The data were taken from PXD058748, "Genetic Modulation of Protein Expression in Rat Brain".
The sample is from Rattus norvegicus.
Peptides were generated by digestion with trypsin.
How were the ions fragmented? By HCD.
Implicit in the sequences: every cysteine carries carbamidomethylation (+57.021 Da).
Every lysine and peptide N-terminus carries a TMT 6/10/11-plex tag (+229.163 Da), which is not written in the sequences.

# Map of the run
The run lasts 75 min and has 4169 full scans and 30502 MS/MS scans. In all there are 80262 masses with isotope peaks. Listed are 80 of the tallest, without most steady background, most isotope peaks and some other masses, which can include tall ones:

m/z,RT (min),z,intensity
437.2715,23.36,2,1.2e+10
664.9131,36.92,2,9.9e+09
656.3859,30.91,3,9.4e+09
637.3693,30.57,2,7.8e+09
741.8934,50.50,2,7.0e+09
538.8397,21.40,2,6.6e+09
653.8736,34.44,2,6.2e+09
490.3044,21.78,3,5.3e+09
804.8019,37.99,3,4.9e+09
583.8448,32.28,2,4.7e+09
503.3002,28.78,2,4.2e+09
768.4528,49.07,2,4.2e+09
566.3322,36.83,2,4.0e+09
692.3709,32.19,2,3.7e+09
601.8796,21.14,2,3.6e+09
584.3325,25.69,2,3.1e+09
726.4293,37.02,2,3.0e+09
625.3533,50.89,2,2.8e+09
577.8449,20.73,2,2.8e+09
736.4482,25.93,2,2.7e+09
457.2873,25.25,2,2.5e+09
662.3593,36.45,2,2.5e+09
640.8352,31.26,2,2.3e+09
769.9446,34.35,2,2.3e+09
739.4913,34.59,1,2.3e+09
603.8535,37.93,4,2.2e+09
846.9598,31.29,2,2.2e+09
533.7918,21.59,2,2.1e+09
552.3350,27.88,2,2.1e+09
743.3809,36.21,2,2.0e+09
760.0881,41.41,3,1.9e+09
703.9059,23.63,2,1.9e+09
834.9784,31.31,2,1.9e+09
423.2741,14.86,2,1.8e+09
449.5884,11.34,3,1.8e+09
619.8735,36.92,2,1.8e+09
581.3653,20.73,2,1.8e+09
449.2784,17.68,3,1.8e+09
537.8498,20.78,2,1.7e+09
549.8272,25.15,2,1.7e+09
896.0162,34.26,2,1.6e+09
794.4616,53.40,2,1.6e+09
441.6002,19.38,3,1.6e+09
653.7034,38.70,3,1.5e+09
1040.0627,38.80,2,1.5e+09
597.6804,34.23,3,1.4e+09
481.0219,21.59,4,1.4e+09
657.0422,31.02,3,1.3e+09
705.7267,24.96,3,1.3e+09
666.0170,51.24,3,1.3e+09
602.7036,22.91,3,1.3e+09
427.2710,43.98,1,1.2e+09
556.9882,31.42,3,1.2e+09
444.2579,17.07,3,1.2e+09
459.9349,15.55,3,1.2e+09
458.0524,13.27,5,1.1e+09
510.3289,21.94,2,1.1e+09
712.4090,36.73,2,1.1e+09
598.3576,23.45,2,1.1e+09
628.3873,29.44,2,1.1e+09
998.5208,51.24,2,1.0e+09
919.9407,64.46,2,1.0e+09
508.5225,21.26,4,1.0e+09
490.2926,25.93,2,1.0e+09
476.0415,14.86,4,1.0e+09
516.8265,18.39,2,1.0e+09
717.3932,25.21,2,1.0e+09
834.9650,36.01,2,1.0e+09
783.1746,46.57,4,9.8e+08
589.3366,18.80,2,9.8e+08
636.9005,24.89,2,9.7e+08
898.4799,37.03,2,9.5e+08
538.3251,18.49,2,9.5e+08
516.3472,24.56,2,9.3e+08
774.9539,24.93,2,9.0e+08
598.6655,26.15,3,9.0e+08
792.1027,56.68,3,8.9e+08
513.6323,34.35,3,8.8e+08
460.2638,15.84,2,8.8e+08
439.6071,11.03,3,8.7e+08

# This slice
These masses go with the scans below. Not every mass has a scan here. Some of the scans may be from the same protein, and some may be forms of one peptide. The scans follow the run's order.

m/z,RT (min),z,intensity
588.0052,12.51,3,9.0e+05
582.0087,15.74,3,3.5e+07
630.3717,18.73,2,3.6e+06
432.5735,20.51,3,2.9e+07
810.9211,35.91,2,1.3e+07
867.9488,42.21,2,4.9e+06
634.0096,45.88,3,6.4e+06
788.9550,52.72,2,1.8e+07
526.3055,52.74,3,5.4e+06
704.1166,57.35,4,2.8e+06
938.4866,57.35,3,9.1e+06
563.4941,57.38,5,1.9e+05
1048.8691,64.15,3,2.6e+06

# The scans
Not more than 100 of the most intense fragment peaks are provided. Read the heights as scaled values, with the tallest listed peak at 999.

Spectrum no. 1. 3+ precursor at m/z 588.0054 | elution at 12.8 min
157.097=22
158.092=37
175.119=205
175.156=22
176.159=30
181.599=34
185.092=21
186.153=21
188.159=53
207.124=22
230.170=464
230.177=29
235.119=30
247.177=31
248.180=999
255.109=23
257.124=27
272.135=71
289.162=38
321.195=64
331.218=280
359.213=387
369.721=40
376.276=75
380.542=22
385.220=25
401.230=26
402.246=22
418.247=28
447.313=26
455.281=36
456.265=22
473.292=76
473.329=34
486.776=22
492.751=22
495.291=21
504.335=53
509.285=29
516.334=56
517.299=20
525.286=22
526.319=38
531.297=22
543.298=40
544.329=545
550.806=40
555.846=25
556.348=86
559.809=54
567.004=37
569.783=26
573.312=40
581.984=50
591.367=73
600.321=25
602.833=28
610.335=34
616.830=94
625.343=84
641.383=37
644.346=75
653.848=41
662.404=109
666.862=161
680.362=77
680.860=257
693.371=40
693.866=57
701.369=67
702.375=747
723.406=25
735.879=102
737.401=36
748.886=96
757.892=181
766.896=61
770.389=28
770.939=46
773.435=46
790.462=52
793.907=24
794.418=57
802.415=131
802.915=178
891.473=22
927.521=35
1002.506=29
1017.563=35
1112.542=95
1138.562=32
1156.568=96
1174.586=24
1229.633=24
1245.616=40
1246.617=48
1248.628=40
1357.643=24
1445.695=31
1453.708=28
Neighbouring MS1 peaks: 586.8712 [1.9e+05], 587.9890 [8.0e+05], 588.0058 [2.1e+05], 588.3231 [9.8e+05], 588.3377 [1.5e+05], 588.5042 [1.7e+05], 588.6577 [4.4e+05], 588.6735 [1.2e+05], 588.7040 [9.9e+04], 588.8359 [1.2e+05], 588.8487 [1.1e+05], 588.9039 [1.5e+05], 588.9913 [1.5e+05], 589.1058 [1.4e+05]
Peak assignments: 376.28 is y1, 447.31 is y2, 504.34 is y3, 591.37 is y4, 662.40 is y5, 790.46 is y6, 927.52 is y7, 473.29 is b3, 544.33 is b4, 641.38 is b5, 486.78 is b8 2+, 550.81 is b9 2+, 693.87 is b13 2+, 773.44 is y6-NH3, 680.36 is y12-NH3 2+, 455.28 is b3-H2O, 526.32 is b4-H2O, 516.33 is a4, 230.17 is whole tag
Peptide call: GVSAPPPHQASGAK, almost certain, 99%

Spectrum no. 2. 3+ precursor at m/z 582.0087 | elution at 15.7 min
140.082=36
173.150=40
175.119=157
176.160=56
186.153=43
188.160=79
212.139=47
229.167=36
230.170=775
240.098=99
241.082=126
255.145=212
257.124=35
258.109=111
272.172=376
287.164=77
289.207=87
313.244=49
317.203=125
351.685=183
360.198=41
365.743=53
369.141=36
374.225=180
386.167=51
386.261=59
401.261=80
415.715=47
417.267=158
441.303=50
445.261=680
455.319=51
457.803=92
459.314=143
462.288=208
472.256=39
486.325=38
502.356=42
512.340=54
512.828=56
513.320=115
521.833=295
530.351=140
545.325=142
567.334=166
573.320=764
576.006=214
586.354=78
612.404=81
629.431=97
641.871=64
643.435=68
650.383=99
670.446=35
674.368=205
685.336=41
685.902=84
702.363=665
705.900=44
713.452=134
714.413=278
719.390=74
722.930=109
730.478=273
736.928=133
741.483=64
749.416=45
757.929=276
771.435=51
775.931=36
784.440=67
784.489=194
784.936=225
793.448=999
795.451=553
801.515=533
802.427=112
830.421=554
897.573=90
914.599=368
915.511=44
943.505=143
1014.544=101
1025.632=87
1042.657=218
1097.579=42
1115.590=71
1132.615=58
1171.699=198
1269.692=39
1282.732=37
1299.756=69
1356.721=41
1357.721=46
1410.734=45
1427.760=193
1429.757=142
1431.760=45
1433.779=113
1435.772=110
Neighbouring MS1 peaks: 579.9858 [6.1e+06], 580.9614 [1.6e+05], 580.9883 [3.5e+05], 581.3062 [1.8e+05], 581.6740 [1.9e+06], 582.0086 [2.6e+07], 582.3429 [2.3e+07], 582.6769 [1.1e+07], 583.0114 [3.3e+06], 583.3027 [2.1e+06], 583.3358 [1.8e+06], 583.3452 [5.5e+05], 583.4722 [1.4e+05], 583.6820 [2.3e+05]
Peak assignments: 175.12 is y1, 272.17 is y2, 629.43 is y3, 730.48 is y4, 365.74 is y4 2+, 801.52 is y5, 401.26 is y5 2+, 914.60 is y6, 457.80 is y6 2+, 1042.66 is y7, 521.83 is y7 2+, 1171.70 is y8, 586.35 is y8 2+, 1299.76 is y9, 650.38 is y9 2+, 685.90 is y10 2+, 714.41 is y11 2+, 317.20 is b1, 374.23 is b2, 445.26 is b3, 573.32 is b4, 702.36 is b5, 830.42 is b6, 943.51 is b7, 1014.54 is b8, 1115.59 is b9, 736.93 is b10 2+, 255.15 is y2-NH3, 612.40 is y3-NH3, 713.45 is y4-NH3, 784.49 is y5-NH3, 897.57 is y6-NH3, 1025.63 is y7-NH3, 512.83 is y7-H2O 2+, 513.32 is y7-NH3 2+, 1282.73 is y9-NH3, 641.87 is y9-NH3 2+, 705.90 is y11-NH3 2+, 685.34 is b5-NH3, 1097.58 is b9-H2O, 289.21 is a1, 417.27 is a3, 545.33 is a4, 674.37 is a5, 802.43 is a6, 915.51 is a7, 576.01 is prec-H2O 3+, 240.10 is int QE-H2O, 257.12 is int GAQ, 258.11 is int QE, 386.17 is int QEQ, 441.30 is int TK-H2O, 455.32 is int KP, 459.31 is int TK, 512.34 is int ATK-H2O, 530.35 is int ATK, 643.44 is int LATK, 230.17 is whole tag
Peptide call: SGAQEQLATKPR, almost certain, 99%

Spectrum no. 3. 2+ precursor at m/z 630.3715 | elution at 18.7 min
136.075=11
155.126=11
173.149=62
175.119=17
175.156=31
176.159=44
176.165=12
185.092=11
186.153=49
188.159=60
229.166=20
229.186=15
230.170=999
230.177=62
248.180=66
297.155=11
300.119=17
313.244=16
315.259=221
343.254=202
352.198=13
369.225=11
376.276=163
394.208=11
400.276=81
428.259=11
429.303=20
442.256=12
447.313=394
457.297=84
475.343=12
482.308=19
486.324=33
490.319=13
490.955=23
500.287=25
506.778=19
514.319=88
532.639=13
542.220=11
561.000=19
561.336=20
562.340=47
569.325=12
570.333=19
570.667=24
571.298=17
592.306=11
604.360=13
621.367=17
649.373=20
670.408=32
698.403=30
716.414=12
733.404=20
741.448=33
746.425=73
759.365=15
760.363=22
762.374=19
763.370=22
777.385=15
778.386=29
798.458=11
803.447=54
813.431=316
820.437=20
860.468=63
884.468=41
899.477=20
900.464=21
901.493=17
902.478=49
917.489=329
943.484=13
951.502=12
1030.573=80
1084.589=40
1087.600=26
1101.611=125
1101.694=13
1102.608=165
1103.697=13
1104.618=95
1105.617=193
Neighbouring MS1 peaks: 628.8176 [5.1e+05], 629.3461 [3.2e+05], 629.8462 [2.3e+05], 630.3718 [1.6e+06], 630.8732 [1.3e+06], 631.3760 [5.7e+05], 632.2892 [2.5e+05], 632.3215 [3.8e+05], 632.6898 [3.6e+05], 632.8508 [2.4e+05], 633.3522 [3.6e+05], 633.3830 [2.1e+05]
Peak assignments: 376.28 is y1, 447.31 is y2, 562.34 is y3, 649.37 is y4, 746.43 is y5, 803.45 is y6, 860.47 is y7, 917.49 is y8, 343.25 is b1, 400.28 is b2, 457.30 is b3, 514.32 is b4, 698.40 is b6, 813.43 is b7, 884.47 is b8, 899.48 is y8-H2O, 900.46 is y8-NH3, 315.26 is a1, 429.30 is a3, 486.32 is a4, 670.41 is a6, 621.37 is prec-H2O 2+, 185.09 is int PS, 300.12 is int PSD, 230.17 is whole tag
Peptide call: LGGGPSDAK, almost certain, 99%

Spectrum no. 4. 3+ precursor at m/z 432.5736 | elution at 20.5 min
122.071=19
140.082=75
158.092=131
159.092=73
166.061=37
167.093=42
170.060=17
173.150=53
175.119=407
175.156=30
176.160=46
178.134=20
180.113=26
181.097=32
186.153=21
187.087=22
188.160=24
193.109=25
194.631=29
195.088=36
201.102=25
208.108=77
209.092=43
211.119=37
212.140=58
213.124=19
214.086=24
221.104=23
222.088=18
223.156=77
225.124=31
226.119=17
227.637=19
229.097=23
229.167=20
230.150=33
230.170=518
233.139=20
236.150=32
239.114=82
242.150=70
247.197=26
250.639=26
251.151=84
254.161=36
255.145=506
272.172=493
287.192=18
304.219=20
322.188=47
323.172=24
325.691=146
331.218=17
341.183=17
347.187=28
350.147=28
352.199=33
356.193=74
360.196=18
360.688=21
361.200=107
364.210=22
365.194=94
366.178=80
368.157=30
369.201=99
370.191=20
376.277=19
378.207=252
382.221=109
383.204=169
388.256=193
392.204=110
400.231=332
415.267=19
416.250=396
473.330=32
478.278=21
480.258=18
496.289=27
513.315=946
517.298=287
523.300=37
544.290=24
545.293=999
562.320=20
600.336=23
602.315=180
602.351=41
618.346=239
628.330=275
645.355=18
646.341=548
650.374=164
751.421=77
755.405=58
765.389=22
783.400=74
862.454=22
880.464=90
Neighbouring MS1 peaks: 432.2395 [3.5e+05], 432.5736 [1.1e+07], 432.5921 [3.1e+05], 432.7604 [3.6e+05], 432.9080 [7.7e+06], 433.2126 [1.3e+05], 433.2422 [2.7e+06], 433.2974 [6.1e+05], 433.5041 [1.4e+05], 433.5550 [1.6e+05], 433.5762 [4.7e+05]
Peak assignments: 175.12 is y1, 272.17 is y2, 400.23 is y3, 513.32 is y4, 650.37 is y5, 325.69 is y5 2+, 751.42 is y6, 880.46 is y7, 416.25 is b1, 545.29 is b2, 646.34 is b3, 783.40 is b4, 392.20 is b4 2+, 158.09 is y1-NH3, 254.16 is y2-H2O, 255.15 is y2-NH3, 382.22 is y3-H2O, 383.20 is y3-NH3, 496.29 is y4-NH3, 862.45 is y7-H2O, 628.33 is b3-H2O, 765.39 is b4-H2O, 388.26 is a1, 517.30 is a2, 618.35 is a3, 755.41 is a4, 211.12 is int TH-CO, 221.10 is int TH-H2O, 223.16 is int HL-CO, 226.12 is int QP, 239.11 is int TH, 242.15 is int LQ, 251.15 is int HL, 350.15 is int ETH-H2O, 352.20 is int THL, 368.16 is int ETH, 480.26 is int THLQ, 159.09 is imm. W, 230.17 is whole tag
Peptide call: WETHLQPR, almost certain, 99%

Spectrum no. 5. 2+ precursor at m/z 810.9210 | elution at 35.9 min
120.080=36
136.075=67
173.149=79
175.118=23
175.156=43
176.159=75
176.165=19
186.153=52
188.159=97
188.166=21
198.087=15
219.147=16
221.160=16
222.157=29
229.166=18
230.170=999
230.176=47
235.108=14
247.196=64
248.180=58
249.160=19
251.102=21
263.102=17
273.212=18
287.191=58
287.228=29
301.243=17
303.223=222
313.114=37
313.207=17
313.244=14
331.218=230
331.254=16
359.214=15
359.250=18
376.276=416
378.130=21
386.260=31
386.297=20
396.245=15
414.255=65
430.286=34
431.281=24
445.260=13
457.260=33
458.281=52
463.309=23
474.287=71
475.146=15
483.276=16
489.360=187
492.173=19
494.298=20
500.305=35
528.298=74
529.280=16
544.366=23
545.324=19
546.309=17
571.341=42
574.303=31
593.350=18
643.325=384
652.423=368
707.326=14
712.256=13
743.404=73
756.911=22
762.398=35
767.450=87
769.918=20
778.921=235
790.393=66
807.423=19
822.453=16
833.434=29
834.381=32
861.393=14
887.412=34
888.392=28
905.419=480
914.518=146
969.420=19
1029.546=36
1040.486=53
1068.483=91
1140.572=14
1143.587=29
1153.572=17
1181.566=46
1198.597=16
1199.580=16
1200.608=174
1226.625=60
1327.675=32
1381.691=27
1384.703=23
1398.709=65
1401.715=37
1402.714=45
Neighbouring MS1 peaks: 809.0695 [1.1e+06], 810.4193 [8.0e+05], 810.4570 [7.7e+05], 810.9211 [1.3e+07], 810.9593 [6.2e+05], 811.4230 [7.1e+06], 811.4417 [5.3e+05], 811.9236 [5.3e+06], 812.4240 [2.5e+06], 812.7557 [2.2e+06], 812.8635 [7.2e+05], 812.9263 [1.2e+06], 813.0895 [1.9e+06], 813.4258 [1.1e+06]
Peak assignments: 376.28 is y1, 489.36 is y2, 652.42 is y3, 767.45 is y4, 914.52 is y5, 1029.55 is y6, 1143.59 is y7, 331.22 is b1, 707.33 is b4, 969.42 is b6, 359.25 is y1-NH3, 1226.63 is y8-CH4SO, 414.26 is b2-CH4SO, 528.30 is b3-CH4SO, 643.33 is b4-CH4SO, 790.39 is b5-CH4SO, 905.42 is b6-CH4SO, 1068.48 is b7-CH4SO, 1181.57 is b8-CH4SO, 303.22 is a1, 778.92 is prec-CH4SO 2+, 378.13 is int DFD, 492.17 is int NDFD, 120.08 is imm. F, 136.08 is imm. Y, 230.17 is whole tag
Peptide call: TM(+15.99)NDFDYLK, almost certain, 99%

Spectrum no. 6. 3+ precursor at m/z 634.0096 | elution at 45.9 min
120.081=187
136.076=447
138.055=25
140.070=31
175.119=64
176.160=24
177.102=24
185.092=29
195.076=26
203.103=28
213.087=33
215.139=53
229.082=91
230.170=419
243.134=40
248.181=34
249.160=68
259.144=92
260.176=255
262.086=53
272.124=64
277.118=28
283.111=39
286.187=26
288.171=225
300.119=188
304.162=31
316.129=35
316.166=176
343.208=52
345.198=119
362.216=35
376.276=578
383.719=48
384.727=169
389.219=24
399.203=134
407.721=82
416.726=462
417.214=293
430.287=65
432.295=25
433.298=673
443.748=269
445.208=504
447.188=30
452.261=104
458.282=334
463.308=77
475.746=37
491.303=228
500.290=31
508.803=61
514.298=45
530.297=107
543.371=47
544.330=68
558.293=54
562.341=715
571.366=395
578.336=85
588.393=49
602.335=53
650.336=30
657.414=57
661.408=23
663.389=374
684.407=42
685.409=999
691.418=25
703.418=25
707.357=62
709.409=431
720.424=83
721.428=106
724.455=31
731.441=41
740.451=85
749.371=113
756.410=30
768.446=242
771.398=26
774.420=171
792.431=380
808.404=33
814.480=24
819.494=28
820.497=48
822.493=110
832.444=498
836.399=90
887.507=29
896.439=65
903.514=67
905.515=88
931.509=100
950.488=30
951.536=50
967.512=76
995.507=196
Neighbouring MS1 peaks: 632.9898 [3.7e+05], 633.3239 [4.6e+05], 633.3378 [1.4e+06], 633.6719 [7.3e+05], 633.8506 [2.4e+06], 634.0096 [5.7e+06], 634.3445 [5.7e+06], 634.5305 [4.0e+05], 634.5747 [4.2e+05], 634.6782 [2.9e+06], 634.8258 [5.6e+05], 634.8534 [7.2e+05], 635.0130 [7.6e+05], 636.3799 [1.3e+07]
Peak assignments: 376.28 is y1, 433.30 is y2, 562.34 is y3, 663.39 is y4, 792.43 is y5, 905.52 is y6, 345.20 is b1, 458.28 is b2, 571.37 is b3, 685.41 is b4, 832.44 is b5, 995.51 is b6, 544.33 is y3-H2O, 774.42 is y5-H2O, 887.51 is y6-H2O, 768.45 is b5-CH4SO, 931.51 is b6-CH4SO, 430.29 is a2, 543.37 is a3, 657.41 is a4, 967.51 is a6, 215.14 is int IE-CO, 243.13 is int IE, 262.09 is int NM(+15.99), 136.08 is imm. Y, 230.17 is whole tag
Peptide call: DLLNM(+15.99)YIETEGK, almost certain, 99%

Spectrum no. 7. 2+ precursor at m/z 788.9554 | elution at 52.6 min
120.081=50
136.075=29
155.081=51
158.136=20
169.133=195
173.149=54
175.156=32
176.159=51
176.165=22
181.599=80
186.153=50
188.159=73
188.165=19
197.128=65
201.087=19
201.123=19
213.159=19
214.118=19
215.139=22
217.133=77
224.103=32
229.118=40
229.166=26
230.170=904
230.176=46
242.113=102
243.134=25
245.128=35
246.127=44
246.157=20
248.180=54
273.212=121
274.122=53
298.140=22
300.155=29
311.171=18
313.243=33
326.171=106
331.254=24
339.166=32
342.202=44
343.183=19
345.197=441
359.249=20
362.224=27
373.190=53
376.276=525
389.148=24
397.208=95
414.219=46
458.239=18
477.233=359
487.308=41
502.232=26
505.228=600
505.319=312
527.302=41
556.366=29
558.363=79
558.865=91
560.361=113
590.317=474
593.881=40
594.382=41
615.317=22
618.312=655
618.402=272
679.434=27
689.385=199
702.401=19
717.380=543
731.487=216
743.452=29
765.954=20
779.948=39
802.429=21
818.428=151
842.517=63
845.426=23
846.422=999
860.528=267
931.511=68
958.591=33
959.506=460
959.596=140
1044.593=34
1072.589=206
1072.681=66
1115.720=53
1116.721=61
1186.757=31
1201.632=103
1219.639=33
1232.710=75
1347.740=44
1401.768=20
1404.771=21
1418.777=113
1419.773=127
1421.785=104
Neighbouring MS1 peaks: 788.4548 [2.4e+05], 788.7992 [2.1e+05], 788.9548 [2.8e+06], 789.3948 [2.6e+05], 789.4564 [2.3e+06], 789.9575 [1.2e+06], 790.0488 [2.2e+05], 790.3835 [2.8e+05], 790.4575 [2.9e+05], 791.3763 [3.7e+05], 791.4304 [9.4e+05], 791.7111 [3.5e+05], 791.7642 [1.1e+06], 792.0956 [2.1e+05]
Peak assignments: 376.28 is y1, 505.32 is y2, 618.40 is y3, 731.49 is y4, 860.53 is y5, 959.60 is y6, 1072.68 is y7, 1232.71 is y8, 345.20 is b1, 505.23 is b2, 618.31 is b3, 717.38 is b4, 846.42 is b5, 959.51 is b6, 1072.59 is b7, 1201.63 is b8, 359.25 is y1-NH3, 487.31 is y2-H2O, 842.52 is y5-H2O, 477.23 is a2, 590.32 is a3, 689.39 is a4, 818.43 is a5, 931.51 is a6, 1044.59 is a7, 779.95 is prec-H2O 2+, 201.12 is int VE-CO, 213.16 is int LV, 215.14 is int EL-CO, 229.12 is int VE, 243.13 is int EL, 246.13 is int CL-CO, 274.12 is int CL, 342.20 is int LVE, 373.19 is int CLV, 502.23 is int CLVE, 230.17 is whole tag
Peptide call: DCLVELLEK, almost certain, 99%

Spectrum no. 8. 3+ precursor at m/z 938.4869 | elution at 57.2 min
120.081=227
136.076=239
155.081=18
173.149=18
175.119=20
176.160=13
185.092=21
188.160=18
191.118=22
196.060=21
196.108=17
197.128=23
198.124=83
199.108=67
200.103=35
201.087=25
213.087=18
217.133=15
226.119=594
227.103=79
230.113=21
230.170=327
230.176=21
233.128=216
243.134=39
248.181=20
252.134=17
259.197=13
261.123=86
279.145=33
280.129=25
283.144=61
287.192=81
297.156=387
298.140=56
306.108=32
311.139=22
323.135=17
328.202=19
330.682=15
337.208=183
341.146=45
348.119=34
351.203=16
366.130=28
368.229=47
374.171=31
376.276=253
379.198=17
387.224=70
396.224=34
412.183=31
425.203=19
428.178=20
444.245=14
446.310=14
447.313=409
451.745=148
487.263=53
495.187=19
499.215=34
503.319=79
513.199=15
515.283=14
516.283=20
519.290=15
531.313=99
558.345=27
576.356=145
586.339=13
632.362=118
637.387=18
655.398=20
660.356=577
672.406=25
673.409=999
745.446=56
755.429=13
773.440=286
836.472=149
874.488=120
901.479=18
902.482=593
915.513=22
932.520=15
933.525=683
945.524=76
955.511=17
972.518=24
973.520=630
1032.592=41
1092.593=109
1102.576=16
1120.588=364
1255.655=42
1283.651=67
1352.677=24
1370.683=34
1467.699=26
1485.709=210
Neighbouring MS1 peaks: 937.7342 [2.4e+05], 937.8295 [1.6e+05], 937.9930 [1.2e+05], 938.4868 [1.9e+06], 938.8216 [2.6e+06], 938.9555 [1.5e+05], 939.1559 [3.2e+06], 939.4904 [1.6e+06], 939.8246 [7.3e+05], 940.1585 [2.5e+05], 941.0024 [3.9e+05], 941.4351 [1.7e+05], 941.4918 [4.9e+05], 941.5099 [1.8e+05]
Peak assignments: 376.28 is y1, 447.31 is y2, 576.36 is y3, 673.41 is y4, 337.21 is y4 2+, 836.47 is y5, 933.53 is y6, 1032.59 is y7, 287.19 is b1, 531.31 is b3, 660.36 is b4, 773.44 is b5, 902.48 is b6, 973.52 is b7, 1120.59 is b8, 1283.65 is b9, 1370.68 is b10, 1485.71 is b11, 558.35 is y3-H2O, 655.40 is y4-H2O, 328.20 is y4-H2O 2+, 915.51 is y6-H2O, 755.43 is b5-H2O, 955.51 is b7-H2O, 1102.58 is b8-H2O, 1352.68 is b10-H2O, 1467.70 is b11-H2O, 259.20 is a1, 503.32 is a3, 632.36 is a4, 745.45 is a5, 874.49 is a6, 945.52 is a7, 1092.59 is a8, 1255.66 is a9, 185.09 is int DP-CO, 197.13 is int VP, 198.12 is int PQ-CO, 199.11 is int PE-CO, 200.10 is int QA, 201.09 is int EA, 213.09 is int DP, 226.12 is int PQ, 227.10 is int PE, 233.13 is int PY-CO, 243.13 is int EL, 261.12 is int PY, 280.13 is int PEA-H2O, 283.14 is int FY-CO, 297.16 is int PQA, 298.14 is int PEA, 311.14 is int FY, 341.15 is int DPQ, 348.12 is int YSD-H2O, 366.13 is int YSD, 374.17 is int PFE, 396.22 is int PQAV, 412.18 is int DPQA, 428.18 is int SDPQ, 513.20 is int FYSD, 120.08 is imm. F, 136.08 is imm. Y, 230.17 is whole tag
Peptide call: GPFELEAFYSDPQAVPYPEAK, almost certain, 99%

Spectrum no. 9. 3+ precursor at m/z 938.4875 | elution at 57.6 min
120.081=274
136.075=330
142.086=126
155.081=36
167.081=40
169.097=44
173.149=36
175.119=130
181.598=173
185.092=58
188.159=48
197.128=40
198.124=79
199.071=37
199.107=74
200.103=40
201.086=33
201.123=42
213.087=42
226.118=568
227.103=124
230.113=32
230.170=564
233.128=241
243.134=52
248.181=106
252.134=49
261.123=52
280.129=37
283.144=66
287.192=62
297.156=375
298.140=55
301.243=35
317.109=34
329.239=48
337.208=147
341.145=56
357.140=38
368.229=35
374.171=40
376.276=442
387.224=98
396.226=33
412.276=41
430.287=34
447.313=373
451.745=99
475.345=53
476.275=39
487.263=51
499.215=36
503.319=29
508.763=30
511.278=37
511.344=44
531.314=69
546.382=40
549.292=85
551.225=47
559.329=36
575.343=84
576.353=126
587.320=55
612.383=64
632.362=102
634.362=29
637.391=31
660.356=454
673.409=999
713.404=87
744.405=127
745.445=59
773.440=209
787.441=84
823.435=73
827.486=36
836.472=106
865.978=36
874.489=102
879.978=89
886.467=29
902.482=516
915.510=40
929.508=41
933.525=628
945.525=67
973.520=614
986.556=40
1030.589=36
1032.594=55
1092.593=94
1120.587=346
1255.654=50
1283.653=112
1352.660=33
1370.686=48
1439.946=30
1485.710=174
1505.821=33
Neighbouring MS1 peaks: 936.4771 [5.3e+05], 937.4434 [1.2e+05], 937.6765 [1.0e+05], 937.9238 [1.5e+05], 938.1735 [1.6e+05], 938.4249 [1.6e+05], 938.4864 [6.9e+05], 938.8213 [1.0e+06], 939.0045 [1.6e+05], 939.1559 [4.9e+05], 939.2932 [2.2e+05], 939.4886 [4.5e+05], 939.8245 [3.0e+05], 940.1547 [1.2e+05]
Same precursor as scan 8 and at about the same time. Recurring here: scan 8's y1, y2, y3, y4, y4 2+, y5, y6 and y7.
Peak assignments: 376.28 is y1, 447.31 is y2, 576.35 is y3, 673.41 is y4, 337.21 is y4 2+, 836.47 is y5, 933.53 is y6, 1032.59 is y7, 287.19 is b1, 531.31 is b3, 660.36 is b4, 773.44 is b5, 902.48 is b6, 973.52 is b7, 1120.59 is b8, 1283.65 is b9, 1370.69 is b10, 1485.71 is b11, 430.29 is y2-NH3, 559.33 is y3-NH3, 915.51 is y6-H2O, 503.32 is a3, 632.36 is a4, 745.45 is a5, 874.49 is a6, 945.53 is a7, 1092.59 is a8, 1255.65 is a9, 185.09 is int DP-CO, 197.13 is int VP, 198.12 is int PQ-CO, 199.11 is int PE-CO, 200.10 is int QA, 201.09 is int EA, 213.09 is int DP, 226.12 is int PQ, 227.10 is int PE, 233.13 is int PY-CO, 243.13 is int EL, 261.12 is int PY, 280.13 is int PEA-H2O, 297.16 is int PQA, 298.14 is int PEA, 341.15 is int DPQ, 374.17 is int PFE, 396.23 is int PQAV, 120.08 is imm. F, 136.08 is imm. Y, 230.17 is whole tag
Peptide call: GPFELEAFYSDPQAVPYPEAK, almost certain, 99%

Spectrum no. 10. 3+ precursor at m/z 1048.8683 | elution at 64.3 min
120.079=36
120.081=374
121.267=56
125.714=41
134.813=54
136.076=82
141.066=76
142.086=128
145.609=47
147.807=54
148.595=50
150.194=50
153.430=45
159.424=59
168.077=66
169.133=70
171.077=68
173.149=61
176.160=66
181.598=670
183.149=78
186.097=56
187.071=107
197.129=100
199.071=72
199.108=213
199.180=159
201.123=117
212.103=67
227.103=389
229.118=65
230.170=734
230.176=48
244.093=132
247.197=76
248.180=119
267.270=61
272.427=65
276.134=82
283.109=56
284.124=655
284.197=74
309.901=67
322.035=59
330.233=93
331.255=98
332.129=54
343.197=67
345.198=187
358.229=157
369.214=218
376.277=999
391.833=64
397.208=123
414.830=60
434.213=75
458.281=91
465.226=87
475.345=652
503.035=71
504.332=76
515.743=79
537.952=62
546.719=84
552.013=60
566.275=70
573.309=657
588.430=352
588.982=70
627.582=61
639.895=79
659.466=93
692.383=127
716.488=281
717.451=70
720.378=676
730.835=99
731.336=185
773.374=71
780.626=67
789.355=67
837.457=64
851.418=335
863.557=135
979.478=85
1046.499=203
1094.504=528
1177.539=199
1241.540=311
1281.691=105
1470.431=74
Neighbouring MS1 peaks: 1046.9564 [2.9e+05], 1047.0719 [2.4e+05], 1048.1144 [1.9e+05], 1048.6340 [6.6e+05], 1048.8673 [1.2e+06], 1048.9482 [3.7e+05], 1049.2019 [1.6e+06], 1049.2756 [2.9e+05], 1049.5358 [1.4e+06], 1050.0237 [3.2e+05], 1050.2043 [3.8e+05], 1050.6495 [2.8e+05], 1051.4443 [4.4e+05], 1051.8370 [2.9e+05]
Peak assignments: 376.28 is y1, 475.35 is y2, 588.43 is y3, 659.47 is y4, 330.23 is y4 2+, 716.49 is y5, 863.56 is y6, 1281.69 is y10, 345.20 is b1, 458.28 is b2, 573.31 is b3, 720.38 is b4, 851.42 is b5, 979.48 is b6, 1094.50 is b7, 1241.54 is b8, 1177.54 is b8-CH4SO, 692.38 is a4, 187.07 is int EG, 199.11 is int PE-CO, 201.12 is int LD-CO, 227.10 is int PE, 229.12 is int LD, 244.09 is int QD, 276.13 is int FGA, 284.12 is int PEG, 284.20 is int GLL, 397.21 is int PEGL, 120.08 is imm. F, 230.17 is whole tag
Peptide call: DLDFMQDM(+15.99)PEGLLLDSDTFGALVK, almost certain, 99%

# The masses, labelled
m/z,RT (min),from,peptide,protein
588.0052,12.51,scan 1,GVSAPPPHQASGAK,Snx18
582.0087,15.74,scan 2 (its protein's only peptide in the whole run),SGAQEQLATKPR,Gjc2 (rests on one peptide)
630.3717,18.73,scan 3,LGGGPSDAK,Akt2
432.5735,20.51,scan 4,WETHLQPR,Gpcpd1
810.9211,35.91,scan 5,TM(+15.99)NDFDYLK,Akt2 (or a close relative)
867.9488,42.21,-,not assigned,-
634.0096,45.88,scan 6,DLLNM(+15.99)YIETEGK,Hsph1
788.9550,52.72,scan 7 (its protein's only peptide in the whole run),DCLVELLEK,Qng1 (rests on one peptide)
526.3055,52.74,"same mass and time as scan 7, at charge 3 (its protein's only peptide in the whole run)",DCLVELLEK,Qng1 (rests on one peptide)
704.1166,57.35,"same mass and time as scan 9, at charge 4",GPFELEAFYSDPQAVPYPEAK,Hsph1
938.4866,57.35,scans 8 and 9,GPFELEAFYSDPQAVPYPEAK,Hsph1
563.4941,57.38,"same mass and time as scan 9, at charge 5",GPFELEAFYSDPQAVPYPEAK,Hsph1
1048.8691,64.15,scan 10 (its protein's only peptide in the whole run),DLDFMQDM(+15.99)PEGLLLDSDTFGALVK,Pip5k1c (rests on one peptide)

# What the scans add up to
- Scans 3 and 5: 2 peptides of RAC-beta serine/threonine-protein kinase (Akt2, P47197). These scans cover residues 148-156 and 393-401 of its 481 residues. 1 of the peptides could also come from a close relative.
- Scans 6, 8 and 9: 2 peptides of Heat shock protein 105 kDa (Hsph1, Q66HA8). These scans cover residues 438-458 and 610-621 of its 858 residues.